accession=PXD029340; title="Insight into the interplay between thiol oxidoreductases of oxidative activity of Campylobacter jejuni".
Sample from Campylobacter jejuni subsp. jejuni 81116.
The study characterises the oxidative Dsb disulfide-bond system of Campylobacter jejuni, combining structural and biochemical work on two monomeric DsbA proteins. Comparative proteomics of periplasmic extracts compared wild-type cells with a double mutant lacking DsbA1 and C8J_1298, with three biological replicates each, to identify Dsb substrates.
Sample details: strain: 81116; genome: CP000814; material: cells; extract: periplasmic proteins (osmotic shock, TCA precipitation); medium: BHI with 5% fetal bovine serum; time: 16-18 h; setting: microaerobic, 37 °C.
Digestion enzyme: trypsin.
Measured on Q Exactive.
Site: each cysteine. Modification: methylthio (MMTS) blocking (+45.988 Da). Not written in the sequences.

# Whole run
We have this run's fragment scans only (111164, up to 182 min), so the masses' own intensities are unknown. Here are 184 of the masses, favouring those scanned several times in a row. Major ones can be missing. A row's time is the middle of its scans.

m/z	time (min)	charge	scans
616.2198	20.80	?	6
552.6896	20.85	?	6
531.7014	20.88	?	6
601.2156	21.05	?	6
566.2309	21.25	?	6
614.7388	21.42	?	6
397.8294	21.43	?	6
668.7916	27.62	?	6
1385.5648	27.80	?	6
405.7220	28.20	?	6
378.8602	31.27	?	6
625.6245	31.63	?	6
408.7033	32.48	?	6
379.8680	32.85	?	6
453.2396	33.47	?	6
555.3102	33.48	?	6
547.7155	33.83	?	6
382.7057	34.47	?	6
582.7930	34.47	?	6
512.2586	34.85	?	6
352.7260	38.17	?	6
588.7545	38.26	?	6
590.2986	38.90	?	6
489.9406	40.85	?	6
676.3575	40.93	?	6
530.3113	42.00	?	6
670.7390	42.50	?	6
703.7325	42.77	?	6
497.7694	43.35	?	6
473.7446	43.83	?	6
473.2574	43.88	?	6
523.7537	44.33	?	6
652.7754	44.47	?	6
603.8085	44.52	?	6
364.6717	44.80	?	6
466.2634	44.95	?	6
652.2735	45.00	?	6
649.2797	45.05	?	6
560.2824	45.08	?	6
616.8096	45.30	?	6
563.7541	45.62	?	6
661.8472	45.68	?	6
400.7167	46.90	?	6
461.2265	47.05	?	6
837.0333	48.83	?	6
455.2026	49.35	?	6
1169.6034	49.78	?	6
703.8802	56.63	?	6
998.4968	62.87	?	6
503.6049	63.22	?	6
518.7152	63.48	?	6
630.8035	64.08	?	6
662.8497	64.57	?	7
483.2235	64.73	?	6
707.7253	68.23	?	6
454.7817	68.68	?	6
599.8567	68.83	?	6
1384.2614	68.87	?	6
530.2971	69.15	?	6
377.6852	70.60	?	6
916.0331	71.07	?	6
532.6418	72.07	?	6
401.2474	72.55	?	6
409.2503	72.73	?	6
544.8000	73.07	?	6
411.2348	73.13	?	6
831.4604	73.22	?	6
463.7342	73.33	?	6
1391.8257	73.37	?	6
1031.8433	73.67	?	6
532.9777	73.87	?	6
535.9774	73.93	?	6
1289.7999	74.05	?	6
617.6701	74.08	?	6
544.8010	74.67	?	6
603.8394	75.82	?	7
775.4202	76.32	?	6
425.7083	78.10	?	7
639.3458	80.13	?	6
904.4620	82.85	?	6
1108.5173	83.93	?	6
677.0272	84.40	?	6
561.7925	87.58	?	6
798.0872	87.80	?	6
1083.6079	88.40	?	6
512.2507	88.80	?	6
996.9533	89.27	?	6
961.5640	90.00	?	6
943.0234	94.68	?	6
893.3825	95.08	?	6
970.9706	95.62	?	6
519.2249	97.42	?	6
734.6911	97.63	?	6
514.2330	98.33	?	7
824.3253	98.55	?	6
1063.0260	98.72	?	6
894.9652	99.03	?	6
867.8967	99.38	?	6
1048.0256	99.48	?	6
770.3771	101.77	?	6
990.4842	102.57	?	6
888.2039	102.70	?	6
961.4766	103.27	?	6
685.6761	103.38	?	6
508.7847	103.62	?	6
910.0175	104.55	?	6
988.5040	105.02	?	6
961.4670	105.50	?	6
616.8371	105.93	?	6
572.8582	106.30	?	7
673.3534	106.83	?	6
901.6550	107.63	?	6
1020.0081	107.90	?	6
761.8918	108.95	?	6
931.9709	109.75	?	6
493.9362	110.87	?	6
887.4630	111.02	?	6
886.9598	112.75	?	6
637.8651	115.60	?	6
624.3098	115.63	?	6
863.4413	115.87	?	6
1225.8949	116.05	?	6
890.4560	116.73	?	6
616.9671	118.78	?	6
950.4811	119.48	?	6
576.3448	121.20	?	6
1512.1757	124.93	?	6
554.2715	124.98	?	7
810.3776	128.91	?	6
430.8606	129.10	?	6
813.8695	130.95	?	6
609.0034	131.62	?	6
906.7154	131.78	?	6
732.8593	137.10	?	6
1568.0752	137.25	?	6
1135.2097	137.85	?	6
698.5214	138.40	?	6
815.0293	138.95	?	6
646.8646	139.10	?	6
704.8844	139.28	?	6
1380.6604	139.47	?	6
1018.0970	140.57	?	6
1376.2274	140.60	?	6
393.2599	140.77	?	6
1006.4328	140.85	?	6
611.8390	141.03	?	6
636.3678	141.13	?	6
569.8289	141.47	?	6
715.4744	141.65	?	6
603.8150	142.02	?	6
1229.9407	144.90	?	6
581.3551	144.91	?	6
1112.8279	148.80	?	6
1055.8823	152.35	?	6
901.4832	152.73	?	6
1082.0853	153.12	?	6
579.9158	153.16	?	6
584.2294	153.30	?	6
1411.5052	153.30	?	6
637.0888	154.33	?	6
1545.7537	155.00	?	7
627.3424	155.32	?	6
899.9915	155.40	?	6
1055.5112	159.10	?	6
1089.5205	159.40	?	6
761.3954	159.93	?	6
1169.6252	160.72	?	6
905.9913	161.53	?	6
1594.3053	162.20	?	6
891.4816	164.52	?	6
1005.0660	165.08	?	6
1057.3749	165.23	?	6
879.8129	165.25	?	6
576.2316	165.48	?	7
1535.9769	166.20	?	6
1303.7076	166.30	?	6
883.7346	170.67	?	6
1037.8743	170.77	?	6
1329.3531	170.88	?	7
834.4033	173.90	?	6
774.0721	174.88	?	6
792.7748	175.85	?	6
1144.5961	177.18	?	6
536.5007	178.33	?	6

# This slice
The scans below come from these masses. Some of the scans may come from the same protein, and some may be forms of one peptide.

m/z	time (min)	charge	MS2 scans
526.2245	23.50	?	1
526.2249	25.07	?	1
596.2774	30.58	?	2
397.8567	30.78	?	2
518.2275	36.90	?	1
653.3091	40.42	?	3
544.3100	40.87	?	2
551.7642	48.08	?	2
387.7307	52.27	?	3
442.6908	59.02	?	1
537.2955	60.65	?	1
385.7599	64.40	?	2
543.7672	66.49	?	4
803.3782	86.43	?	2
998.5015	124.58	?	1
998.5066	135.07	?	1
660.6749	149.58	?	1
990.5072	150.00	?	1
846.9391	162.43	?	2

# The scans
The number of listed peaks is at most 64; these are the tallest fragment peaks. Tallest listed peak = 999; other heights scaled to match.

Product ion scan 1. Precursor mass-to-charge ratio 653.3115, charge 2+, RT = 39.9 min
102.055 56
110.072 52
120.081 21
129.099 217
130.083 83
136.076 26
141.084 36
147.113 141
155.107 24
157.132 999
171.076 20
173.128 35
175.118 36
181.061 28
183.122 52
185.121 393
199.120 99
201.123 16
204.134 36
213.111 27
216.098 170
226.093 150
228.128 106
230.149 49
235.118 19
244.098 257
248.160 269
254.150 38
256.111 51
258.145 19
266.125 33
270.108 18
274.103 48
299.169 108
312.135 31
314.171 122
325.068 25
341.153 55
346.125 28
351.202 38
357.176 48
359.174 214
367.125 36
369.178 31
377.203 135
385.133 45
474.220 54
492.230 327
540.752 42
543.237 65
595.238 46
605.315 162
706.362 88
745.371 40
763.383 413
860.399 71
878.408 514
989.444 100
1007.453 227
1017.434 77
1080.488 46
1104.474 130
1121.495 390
Explained peaks:
102.055 immonium E
147.113 y1
157.132 a2
230.149 y2-H2O
248.160 y2
274.103 DGT internal
299.169 b3
346.125 DET internal
357.176 LNE internal
377.203 y3
474.220 y4-H2O
492.230 y4
543.237 b5
605.315 y5
706.362 y6
745.371 y7-H2O
763.383 y7
860.399 y8-H2O
878.408 y8
989.444 y9-H2O
1007.453 y9
1104.474 y10-NH3
1121.495 y10
Call: ALNEDGTIDETK
How sure: near certain, 99%
Close rivals: none

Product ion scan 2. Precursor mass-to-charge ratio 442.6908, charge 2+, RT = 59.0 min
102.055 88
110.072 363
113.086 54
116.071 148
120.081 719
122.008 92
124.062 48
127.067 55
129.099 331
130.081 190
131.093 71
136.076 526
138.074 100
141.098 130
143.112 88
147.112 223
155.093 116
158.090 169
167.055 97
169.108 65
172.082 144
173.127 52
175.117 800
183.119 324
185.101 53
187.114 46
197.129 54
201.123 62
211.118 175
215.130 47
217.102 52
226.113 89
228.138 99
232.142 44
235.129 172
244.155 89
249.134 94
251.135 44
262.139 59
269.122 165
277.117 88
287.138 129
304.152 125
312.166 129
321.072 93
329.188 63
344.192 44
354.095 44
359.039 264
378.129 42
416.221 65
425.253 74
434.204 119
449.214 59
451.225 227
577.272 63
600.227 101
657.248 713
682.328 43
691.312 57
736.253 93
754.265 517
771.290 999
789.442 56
Explained peaks:
102.055 immonium E
120.081 immonium F
158.090 y1-NH3
175.117 y1
228.138 b2
277.117 FE internal
287.138 y2-NH3
354.095 GCF internal
434.204 y3-NH3
451.225 y3
600.227 y4
657.248 y5
754.265 y6-NH3
771.290 y6
Call: INGCFER
How sure: near certain, 98%
Close rivals: none

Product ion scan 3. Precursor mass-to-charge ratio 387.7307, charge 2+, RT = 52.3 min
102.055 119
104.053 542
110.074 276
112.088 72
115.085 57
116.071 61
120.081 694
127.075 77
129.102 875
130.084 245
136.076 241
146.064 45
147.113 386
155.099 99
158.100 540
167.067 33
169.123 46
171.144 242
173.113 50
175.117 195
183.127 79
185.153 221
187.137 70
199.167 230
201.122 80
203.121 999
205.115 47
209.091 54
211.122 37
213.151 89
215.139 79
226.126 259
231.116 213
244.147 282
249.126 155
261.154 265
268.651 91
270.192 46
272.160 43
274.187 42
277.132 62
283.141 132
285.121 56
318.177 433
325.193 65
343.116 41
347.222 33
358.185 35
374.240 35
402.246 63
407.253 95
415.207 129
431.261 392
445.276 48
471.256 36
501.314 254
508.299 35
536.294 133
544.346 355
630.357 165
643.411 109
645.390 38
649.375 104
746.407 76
Explained peaks:
104.053 immonium M
129.102 y1-H2O
130.084 y1-NH3
147.113 y1
203.121 a2
231.116 b2
261.154 y2
318.177 y3
431.261 y4
544.346 y5
643.411 y6
Call: MVILGNK
How sure: near certain, 99%
Close rivals: none

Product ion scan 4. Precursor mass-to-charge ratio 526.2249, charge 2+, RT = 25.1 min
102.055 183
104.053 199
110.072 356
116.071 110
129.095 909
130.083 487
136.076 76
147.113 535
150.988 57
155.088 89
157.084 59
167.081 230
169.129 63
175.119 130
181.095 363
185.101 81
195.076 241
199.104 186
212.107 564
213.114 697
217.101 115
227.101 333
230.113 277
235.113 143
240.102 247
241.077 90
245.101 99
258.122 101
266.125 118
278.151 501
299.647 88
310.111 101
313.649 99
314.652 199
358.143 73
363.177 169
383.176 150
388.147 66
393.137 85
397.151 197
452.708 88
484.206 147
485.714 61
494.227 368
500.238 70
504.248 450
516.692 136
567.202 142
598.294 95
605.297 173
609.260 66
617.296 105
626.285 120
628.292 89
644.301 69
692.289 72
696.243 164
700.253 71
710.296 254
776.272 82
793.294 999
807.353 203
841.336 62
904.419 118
Explained peaks:
102.055 immonium E
104.053 immonium M
147.113 y1
217.101 a2
278.151 y2
452.708 y8 2+
484.206 b5-CH4SO
494.227 parent-CH4SO 2+
504.248 y4
605.297 y5
710.296 b7-CH4SO
807.353 y7
841.336 b8-CH4SO
Call: M(+15.99)PSDTPEMK
How sure: near certain, 99%
Close rivals: none

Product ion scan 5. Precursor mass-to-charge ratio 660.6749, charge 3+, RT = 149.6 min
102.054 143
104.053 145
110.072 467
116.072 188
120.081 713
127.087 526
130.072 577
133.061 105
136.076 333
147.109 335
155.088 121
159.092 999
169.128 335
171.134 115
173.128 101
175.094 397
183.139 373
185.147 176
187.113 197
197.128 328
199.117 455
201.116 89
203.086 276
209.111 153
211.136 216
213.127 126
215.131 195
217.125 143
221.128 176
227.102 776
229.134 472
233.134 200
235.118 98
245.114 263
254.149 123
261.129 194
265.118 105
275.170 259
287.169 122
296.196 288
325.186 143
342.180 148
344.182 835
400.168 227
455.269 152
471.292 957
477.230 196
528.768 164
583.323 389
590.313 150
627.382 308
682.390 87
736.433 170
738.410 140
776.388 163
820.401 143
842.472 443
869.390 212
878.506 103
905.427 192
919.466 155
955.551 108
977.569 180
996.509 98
Explained peaks:
104.053 immonium M
136.076 immonium Y
159.092 immonium W
203.086 b2
254.149 GVP internal
275.170 y3
296.196 VPV internal
325.186 PVGA internal
471.292 y5
627.382 y7
738.410 y8-NH3
842.472 y9
955.551 y10
Call: AMLTYMQWLSQGVPVGAK
How sure: very likely, 90%
Close rivals: none

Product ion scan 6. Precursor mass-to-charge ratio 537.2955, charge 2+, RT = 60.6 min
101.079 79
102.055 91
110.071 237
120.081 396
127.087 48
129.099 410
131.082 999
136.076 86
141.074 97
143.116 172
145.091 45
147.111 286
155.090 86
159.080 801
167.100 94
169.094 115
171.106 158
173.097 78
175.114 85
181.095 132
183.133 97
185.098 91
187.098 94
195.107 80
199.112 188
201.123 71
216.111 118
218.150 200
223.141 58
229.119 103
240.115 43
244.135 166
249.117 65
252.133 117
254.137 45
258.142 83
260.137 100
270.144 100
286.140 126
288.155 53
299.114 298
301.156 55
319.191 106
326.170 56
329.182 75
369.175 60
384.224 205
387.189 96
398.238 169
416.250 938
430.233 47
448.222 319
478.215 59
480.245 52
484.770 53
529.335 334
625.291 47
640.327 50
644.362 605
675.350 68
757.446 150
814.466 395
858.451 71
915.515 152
Explained peaks:
131.082 a2
147.111 y1
201.123 y2-NH3
218.150 y2
229.119 ID internal
252.133 PTA-H2O internal
270.144 PTA internal
286.140 GID internal
326.170 DLP internal
387.189 TGID internal
398.238 y4-H2O
416.250 y4
430.233 b5
484.770 y10-H2O 2+
529.335 y5
640.327 b7-H2O
644.362 y6
757.446 y7
814.466 y8
915.515 y9
Call: SATGIDLPTAK
How sure: near certain, 99%
Close rivals: none

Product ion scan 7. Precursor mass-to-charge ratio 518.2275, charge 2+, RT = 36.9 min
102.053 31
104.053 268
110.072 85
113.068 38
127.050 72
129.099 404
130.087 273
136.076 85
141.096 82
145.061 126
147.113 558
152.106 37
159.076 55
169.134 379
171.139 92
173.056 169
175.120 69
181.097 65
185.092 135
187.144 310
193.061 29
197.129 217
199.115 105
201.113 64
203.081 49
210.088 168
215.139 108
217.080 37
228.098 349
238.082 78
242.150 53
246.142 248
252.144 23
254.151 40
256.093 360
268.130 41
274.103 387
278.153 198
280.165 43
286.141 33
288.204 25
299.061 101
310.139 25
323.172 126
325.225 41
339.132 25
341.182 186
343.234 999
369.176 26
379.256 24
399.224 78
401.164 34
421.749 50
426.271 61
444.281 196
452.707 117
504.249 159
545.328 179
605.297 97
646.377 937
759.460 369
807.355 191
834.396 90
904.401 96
Against scan 4, the neutral mass is about 15.99 Da lighter. Recurring here: that scan's y1, y2, y4, y5, y7 and y8 2+.
Explained peaks:
102.053 immonium E
104.053 immonium M
130.087 y1-NH3
147.113 y1
278.153 y2
452.707 y8 2+
504.249 y4
605.297 y5
807.355 y7
904.401 y8
Call: MPSDTPEMK
How sure: near certain, 99%
Close rivals: none

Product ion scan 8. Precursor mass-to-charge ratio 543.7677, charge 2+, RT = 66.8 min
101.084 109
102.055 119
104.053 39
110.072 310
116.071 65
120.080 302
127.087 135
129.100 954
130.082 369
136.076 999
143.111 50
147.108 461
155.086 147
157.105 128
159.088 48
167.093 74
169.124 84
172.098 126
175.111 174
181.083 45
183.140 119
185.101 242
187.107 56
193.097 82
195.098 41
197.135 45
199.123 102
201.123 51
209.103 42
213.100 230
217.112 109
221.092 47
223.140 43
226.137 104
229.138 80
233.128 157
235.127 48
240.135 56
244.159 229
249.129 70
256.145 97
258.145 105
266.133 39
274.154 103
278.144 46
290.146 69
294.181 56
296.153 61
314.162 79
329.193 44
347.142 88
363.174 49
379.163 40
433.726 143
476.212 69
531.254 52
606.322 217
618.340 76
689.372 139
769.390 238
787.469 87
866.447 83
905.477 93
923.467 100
Explained peaks:
104.053 immonium M
136.076 immonium Y
193.097 a2
221.092 b2
290.146 a3
379.163 YTN internal
433.726 y7 2+
476.212 PYTN internal
606.322 y5
769.390 y6
866.447 y7
923.467 y8
Call: YGPYTNMIK
How sure: very likely, 95%
Close rivals: none

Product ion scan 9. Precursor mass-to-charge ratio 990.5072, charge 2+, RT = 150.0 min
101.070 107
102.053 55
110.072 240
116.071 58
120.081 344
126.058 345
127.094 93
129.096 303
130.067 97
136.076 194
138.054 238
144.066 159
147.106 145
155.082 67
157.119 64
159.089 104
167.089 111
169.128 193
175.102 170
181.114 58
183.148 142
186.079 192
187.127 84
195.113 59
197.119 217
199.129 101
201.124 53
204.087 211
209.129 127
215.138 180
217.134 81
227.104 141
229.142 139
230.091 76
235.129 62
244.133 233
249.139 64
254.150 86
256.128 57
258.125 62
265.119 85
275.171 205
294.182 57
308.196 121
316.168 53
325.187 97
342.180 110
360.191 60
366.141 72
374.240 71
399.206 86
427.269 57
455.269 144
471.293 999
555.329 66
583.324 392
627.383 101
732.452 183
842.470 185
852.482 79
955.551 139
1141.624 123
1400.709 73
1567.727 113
The same neutral mass as scan 5, at another charge and at about the same time. Shared peaks include that scan's y3, y5, y7, y9 and y10.
Explained peaks:
101.070 immonium Q
136.076 immonium Y
159.089 immonium W
201.124 y2-NH3
254.150 GVP internal
275.171 y3
316.168 b3
325.187 PVGA internal
374.240 y4
399.206 b4-H2O
471.293 y5
627.383 y7
842.470 y9
955.551 y10
1141.624 y11
1400.709 y13
Call: AMLTYMQWLSQGVPVGAK
How sure: near certain, 99%
Close rivals: none

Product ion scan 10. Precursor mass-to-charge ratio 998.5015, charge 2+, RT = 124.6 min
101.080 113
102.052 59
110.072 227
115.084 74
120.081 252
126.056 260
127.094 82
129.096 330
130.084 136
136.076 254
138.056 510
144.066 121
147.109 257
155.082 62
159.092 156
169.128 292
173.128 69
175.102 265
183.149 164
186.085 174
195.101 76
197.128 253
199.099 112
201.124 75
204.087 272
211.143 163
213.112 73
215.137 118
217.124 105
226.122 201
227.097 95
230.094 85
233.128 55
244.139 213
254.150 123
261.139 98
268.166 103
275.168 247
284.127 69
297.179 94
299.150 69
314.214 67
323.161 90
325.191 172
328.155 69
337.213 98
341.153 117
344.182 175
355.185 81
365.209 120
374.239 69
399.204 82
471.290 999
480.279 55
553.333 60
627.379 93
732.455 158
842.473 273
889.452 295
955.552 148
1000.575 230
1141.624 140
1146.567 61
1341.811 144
Relative to scan 5, the neutral mass is about 15.99 Da heavier. The peaks in common include scan 5's y3, y5, y7, y9 and y10.
Explained peaks:
130.084 y1-NH3
136.076 immonium Y
159.092 immonium W
201.124 y2-NH3
254.150 GVP internal
275.168 y3
374.239 y4
399.204 b4-H2O
471.290 y5
553.333 y6-NH3
627.379 y7
842.473 y9
955.552 y10
1141.624 y11
Call: AMLTYM(+15.99)QWLSQGVPVGAK
How sure: very likely, 90%
Close rivals: none

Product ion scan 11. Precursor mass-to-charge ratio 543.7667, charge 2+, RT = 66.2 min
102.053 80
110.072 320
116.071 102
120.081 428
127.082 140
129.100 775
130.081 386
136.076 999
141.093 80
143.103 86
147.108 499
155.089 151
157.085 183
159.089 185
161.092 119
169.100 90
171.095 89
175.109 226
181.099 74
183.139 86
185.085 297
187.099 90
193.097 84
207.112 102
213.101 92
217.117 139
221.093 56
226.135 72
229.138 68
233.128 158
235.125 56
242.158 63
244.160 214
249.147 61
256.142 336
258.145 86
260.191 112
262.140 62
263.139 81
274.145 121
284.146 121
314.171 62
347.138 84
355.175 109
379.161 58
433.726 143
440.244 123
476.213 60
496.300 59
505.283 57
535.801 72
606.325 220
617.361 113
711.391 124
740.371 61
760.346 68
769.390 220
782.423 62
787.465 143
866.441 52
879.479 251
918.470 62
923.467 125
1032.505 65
Same precursor as scan 8. Recurring here: that scan's b2, y5, y6, y7, y7 2+ and y8.
Explained peaks:
136.076 immonium Y
193.097 a2
221.093 b2
433.726 y7 2+
505.283 y4
606.325 y5
769.390 y6
866.441 y7
923.467 y8
Call: YGPYTNMIK
How sure: near certain, 99%
Close rivals: none

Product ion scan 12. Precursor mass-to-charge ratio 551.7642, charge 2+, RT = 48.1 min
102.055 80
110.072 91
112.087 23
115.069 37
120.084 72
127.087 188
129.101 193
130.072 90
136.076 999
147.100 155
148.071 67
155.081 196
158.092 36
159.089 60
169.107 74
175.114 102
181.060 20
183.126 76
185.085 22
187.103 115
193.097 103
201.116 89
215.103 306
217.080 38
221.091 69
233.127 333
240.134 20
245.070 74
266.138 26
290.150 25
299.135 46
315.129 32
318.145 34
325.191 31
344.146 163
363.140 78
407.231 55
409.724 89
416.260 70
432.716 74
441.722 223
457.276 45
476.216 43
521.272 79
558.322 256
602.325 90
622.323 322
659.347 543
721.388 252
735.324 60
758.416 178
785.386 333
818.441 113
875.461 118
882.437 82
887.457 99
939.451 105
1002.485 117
Relative to scan 8, this peptide measures about 15.99 Da heavier. Shared peaks include that scan's b2. Moved by the same mass, divided by the ion's charge: scan 8's y5 to 622.323, y6 to 785.386, y7 to 882.437, y7 2+ to 441.722, y8 to 939.451.
Explained peaks:
129.101 y1-H2O
136.076 immonium Y
193.097 a2
221.091 b2
290.150 a3
318.145 b3
407.231 y3
409.724 y7-CH4SO 2+
432.716 y7-H2O 2+
441.722 y7 2+
457.276 y4-CH4SO
476.216 PYTN internal
521.272 y4
558.322 y5-CH4SO
622.323 y5
721.388 y6-CH4SO
785.386 y6
818.441 y7-CH4SO
875.461 y8-CH4SO
882.437 y7
939.451 y8
Call: YGPYTNM(+15.99)IK
How sure: near certain, 99%
Close rivals: none
Probable second peptide in the scan: VDEVGGEALGR [z=2] - b2 215.103, b3 344.146, y4 416.260, y6 602.325, y7 659.347, y8 758.416, y9 887.457, y10 1002.485

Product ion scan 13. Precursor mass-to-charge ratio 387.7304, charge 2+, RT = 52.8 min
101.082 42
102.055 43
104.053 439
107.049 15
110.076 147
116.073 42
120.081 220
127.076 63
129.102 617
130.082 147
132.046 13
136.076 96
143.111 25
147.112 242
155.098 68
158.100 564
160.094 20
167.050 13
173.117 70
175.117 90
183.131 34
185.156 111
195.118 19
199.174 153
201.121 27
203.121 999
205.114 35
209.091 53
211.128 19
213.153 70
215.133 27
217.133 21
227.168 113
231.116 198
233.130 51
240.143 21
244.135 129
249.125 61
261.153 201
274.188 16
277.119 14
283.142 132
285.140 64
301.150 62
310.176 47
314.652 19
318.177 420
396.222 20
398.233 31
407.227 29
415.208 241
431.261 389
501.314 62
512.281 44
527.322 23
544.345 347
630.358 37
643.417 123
The same precursor as scan 3. Recurring here: that scan's b2, y1, y2, y3, y4, y5 and y6.
Explained peaks:
104.053 immonium M
129.102 y1-H2O
147.112 y1
203.121 a2
231.116 b2
261.153 y2
301.150 y3-NH3
318.177 y3
431.261 y4
527.322 y5-NH3
544.345 y5
643.417 y6
Call: MVILGNK
How sure: near certain, 99%
Close rivals: none

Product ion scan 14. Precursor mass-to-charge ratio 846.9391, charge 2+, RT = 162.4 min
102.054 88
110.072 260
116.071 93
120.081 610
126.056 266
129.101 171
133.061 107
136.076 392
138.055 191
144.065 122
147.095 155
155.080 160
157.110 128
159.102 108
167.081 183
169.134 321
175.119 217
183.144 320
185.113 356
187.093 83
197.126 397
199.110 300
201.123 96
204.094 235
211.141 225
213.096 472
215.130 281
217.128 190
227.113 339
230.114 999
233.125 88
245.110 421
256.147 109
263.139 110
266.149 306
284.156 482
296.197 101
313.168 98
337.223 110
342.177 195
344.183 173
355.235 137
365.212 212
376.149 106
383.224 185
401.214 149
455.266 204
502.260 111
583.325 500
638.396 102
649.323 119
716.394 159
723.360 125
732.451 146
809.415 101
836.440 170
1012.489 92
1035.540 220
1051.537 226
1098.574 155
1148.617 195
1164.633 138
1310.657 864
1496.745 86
Explained peaks:
120.081 immonium F
136.076 immonium Y
169.134 a2
175.119 y1
197.126 b2
266.149 b3-H2O
284.156 b3
365.212 b4-H2O
376.149 PDY internal
383.224 b4
649.323 y5-NH3
723.360 y6
836.440 y7
1098.574 y9
1310.657 y11
1496.745 y13
Call: VPSVPDYVLGVFNMR
How sure: near certain, 99%
Close rivals: none

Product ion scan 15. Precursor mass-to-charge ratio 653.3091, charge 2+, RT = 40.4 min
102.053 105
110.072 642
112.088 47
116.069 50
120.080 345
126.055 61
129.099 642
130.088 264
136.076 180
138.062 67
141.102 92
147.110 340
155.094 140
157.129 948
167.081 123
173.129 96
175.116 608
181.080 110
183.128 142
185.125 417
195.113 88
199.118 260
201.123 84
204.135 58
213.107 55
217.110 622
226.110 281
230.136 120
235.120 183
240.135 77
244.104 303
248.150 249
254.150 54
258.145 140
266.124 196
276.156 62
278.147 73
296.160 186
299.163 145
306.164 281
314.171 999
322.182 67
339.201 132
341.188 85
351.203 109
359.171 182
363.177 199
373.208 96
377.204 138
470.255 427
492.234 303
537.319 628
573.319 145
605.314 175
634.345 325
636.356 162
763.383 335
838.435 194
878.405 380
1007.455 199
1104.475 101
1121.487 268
Same precursor as scan 1. The peaks in common include that scan's y3, y4, y5, y7, y8, y9 and y10.
Explained peaks:
130.088 y1-NH3
377.204 y3
492.234 y4
605.314 y5
763.383 y7
878.405 y8
1007.455 y9
1104.475 y10-NH3
1121.487 y10
Call: ALNEDGTIDETK
How sure: very likely, 85%
Close rivals: none

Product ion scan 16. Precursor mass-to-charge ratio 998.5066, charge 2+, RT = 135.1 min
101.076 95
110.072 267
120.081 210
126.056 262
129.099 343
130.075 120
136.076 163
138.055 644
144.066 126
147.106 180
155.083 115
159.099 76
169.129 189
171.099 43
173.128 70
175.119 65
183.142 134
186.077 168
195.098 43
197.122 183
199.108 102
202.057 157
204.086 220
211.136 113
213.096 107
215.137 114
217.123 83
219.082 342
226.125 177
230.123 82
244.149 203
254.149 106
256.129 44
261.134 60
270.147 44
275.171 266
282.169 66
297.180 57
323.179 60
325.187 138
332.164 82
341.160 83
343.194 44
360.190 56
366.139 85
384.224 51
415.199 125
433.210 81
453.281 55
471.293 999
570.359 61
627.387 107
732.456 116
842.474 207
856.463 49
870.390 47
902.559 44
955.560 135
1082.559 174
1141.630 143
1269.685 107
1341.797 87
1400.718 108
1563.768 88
Same precursor as scan 10, but 10 min later. A modification may sit on another residue here, which would move the fragments between the two sites. The peaks in common include scan 10's y3, y5, y7, y9, y10 and y11.
Explained peaks:
136.076 immonium Y
155.083 b2-CH4SO
219.082 b2
254.149 GVP internal
275.171 y3
325.187 PVGA internal
332.164 b3
415.199 b4-H2O
433.210 b4
471.293 y5
570.359 y6
627.387 y7
842.474 y9
955.560 y10
1141.630 y11
1269.685 y12
1400.718 y13
1563.768 y14
Call: AM(+15.99)LTYMQWLSQGVPVGAK
How sure: near certain, 99%
Close rivals: none

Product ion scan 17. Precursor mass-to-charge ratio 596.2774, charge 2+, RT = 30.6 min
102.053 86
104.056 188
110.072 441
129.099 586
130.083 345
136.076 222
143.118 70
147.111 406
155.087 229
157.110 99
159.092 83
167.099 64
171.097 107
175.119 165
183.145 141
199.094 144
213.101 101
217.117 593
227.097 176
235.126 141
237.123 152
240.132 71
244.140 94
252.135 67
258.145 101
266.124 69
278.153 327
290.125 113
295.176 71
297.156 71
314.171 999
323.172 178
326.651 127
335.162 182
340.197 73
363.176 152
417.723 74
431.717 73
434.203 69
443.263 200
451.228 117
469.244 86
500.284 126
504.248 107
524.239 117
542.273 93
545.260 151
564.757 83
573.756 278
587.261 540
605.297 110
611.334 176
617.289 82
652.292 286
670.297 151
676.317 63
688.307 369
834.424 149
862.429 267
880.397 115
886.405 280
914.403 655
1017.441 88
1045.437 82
Against scan 7, this peptide measures about 156.10 Da heavier. Shared peaks include that scan's y1, y2, y4 and y5.
Explained peaks:
147.111 y1
278.153 y2
504.248 y4
587.261 b5
605.297 y5
670.297 b6-H2O
688.307 b6
886.405 y8-H2O
914.403 b8
1017.441 y9-H2O
1045.437 b9
Call: RMPSDTPEMK
How sure: very likely, 90%
Close rivals: none

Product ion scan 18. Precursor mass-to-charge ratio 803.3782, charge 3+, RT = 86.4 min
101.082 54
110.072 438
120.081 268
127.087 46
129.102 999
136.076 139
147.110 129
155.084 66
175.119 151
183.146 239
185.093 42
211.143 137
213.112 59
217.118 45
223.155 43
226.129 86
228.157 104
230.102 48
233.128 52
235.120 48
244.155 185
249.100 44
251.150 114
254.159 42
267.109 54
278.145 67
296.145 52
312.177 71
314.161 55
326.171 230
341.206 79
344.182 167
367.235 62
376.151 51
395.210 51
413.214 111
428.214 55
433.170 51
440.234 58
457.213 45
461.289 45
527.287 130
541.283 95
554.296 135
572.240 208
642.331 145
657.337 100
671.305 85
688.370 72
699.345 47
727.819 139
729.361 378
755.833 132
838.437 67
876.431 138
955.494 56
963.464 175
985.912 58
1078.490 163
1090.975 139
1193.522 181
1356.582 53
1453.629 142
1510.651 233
Explained peaks:
110.072 immonium H
120.081 immonium F
136.076 immonium Y
175.119 y1
211.143 b2-NH3
312.177 y2
326.171 PLD internal
376.151 PYD internal
433.170 GPYD internal
440.234 y3
457.213 PLDM internal
541.283 y4
572.240 PLDMD internal
642.331 y5
671.305 PLDMDV internal
729.361 y6
755.833 y13 2+
876.431 y7
955.494 b9
963.464 y8
985.912 y17 2+
1078.490 y9
1090.975 y19 2+
1193.522 y10
1356.582 y11
1453.629 y12
1510.651 y13
Call: VKPLDMDVGPYDDSFSTTQHR
How sure: near certain, 98%
Close rivals: none

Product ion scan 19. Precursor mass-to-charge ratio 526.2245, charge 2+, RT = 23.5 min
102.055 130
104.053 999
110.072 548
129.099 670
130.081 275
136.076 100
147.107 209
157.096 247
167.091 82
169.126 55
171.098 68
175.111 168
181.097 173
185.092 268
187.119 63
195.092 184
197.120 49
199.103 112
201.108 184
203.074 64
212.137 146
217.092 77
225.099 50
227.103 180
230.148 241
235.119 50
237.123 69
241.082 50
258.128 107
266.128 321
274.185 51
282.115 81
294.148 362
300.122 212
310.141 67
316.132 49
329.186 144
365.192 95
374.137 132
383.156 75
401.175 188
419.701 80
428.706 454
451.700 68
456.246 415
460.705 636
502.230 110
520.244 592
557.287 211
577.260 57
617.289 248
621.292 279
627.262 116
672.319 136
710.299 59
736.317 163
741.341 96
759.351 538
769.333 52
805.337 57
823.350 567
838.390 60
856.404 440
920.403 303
Against scan 7, the neutral mass is about 15.99 Da heavier. Moved by the same mass: scan 7's y2 to 294.148, y4 to 520.244, y5 to 621.292, y7 to 823.350, y8 to 920.403.
Explained peaks:
102.055 immonium E
104.053 immonium M
201.108 a2
230.148 y2-CH4SO
294.148 y2
316.132 b3
374.137 PEM(+15.99) internal
428.706 y8-CH4SO 2+
451.700 y8-H2O 2+
456.246 y4-CH4SO
460.705 y8 2+
502.230 y4-H2O
520.244 y4
621.292 y5
627.262 PSDTPE internal
672.319 y6-CH4SO
736.317 y6
759.351 y7-CH4SO
805.337 y7-H2O
823.350 y7
856.404 y8-CH4SO
920.403 y8
Call: MPSDTPEM(+15.99)K
How sure: near certain, 99%
Close rivals: none

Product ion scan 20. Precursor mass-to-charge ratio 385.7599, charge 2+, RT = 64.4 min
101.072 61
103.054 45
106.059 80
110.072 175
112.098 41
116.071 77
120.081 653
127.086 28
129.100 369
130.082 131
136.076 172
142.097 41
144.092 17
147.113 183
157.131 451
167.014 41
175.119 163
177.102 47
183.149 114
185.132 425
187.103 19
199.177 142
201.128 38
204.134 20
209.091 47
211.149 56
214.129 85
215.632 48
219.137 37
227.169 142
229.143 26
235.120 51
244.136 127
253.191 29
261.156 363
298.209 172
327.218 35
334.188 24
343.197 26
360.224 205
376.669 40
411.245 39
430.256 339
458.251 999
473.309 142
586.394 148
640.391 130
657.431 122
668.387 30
Explained peaks:
147.113 y1
261.156 y2
298.209 b3
343.197 y3-NH3
360.224 y3
473.309 y4
586.394 y5
657.431 y6
Call: LALLVNK
How sure: very likely, 90%
Close rivals: none

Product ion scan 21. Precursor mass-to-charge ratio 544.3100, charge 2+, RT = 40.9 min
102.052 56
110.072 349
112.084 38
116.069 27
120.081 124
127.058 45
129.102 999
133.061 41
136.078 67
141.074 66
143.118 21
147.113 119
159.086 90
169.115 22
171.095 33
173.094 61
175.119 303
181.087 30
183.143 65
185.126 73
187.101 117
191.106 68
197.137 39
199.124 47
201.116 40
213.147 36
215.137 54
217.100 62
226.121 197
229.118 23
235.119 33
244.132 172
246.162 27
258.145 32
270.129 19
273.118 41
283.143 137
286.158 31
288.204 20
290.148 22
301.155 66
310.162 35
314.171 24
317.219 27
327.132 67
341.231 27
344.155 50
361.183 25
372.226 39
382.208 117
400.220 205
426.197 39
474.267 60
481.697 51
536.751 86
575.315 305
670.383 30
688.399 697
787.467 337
Explained peaks:
175.119 y1
273.118 y2-NH3
283.143 b3-H2O
290.148 y2
301.155 b3
344.155 y3-NH3
361.183 y3
372.226 a4
382.208 b4-H2O
400.220 b4
474.267 y4
575.315 y5
670.383 y6-H2O
688.399 y6
787.467 y7
Call: GDKVITLADR
How sure: near certain, 99%
Close rivals: none

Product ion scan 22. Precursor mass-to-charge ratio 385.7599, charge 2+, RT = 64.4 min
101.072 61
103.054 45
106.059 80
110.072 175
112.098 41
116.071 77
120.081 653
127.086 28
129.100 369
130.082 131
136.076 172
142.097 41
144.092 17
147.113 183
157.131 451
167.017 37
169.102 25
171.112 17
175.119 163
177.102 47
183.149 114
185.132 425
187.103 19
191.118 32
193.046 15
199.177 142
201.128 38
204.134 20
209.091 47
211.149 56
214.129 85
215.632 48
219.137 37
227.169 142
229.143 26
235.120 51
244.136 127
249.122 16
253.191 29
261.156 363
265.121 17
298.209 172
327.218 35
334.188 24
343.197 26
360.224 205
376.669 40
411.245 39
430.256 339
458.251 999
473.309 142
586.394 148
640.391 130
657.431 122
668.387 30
The same precursor as scan 20 and at about the same time. Recurring here: scan 20's b3, y1, y2, y3, y4, y5 and y6.
Explained peaks:
147.113 y1
261.156 y2
298.209 b3
343.197 y3-NH3
360.224 y3
473.309 y4
586.394 y5
657.431 y6
Call: LALLVNK
How sure: very likely, 90%
Close rivals: none

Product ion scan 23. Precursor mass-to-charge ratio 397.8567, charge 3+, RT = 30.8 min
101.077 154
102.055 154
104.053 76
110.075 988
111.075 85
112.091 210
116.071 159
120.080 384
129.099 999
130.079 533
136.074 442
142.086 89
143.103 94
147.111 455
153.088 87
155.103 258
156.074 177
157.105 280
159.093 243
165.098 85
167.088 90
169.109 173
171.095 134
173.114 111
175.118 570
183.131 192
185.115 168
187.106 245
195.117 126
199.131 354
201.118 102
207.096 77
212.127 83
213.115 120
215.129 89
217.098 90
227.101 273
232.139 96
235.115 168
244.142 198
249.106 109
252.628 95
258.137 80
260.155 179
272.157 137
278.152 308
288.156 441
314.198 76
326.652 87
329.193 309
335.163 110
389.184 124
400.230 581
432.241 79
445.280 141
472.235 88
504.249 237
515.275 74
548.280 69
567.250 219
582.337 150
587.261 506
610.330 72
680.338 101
The same neutral mass as scan 17, at another charge and at about the same time. The peaks in common include scan 17's b5, y1, y2 and y4.
Explained peaks:
102.055 immonium E
104.053 immonium M
147.111 y1
252.628 y4 2+
260.155 a2
278.152 y2
389.184 y3-H2O
472.235 b4
504.249 y4
587.261 b5
Call: RMPSDTPEMK
How sure: very likely, 90%
Close rivals: none

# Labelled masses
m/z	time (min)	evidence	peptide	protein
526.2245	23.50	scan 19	MPSDTPEM(+15.99)K	C-type cytochrome (A0A5T1SA83)
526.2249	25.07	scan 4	M(+15.99)PSDTPEMK	C-type cytochrome (A0A5T1SA83)
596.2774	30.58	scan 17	RMPSDTPEMK	C-type cytochrome (A0A5T1SA83)
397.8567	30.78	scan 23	RMPSDTPEMK	C-type cytochrome (A0A5T1SA83)
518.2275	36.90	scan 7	MPSDTPEMK	C-type cytochrome (A0A5T1SA83)
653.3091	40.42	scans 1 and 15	ALNEDGTIDETK	C-type cytochrome (A0A5T1SA83)
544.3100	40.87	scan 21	GDKVITLADR	C-type cytochrome (A0A5T1SA83)
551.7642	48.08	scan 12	YGPYTNM(+15.99)IK	C-type cytochrome (A0A5T1SA83)
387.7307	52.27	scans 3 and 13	MVILGNK	C-type cytochrome (A0A5T1SA83)
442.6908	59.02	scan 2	INGCFER	C-type cytochrome (A0A5T1SA83)
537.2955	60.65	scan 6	SATGIDLPTAK	C-type cytochrome (A0A5T1SA83)
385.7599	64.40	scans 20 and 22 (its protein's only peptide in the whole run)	LALLVNK	rpsT (rests on one peptide)
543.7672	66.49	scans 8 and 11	YGPYTNMIK	C-type cytochrome (A0A5T1SA83)
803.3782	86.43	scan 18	VKPLDMDVGPYDDSFSTTQHR	C-type cytochrome (A0A5T1SA83)
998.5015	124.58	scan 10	AMLTYM(+15.99)QWLSQGVPVGAK	C-type cytochrome (A0A5T1SA83)
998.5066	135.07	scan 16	AM(+15.99)LTYMQWLSQGVPVGAK	C-type cytochrome (A0A5T1SA83)
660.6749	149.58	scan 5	AMLTYMQWLSQGVPVGAK	C-type cytochrome (A0A5T1SA83)
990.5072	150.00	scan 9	AMLTYMQWLSQGVPVGAK	C-type cytochrome (A0A5T1SA83)
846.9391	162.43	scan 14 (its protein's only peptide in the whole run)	VPSVPDYVLGVFNMR	Chemotaxis protein CheW (A0A1E7NTX7) (rests on one peptide)

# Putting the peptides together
- Scans 1, 2, 3, 4, 5, 6, 7, 8, 9, 10, 11, 12, 13, 15, 16, 17, 18, 19, 21 and 23: 10 peptides of C-type cytochrome (BLL34_04570, A0A5T1SA83). These scans cover residues 29-39, 45-56, 66-72, 129-145, 151-178 and 298-327 of its 328 residues.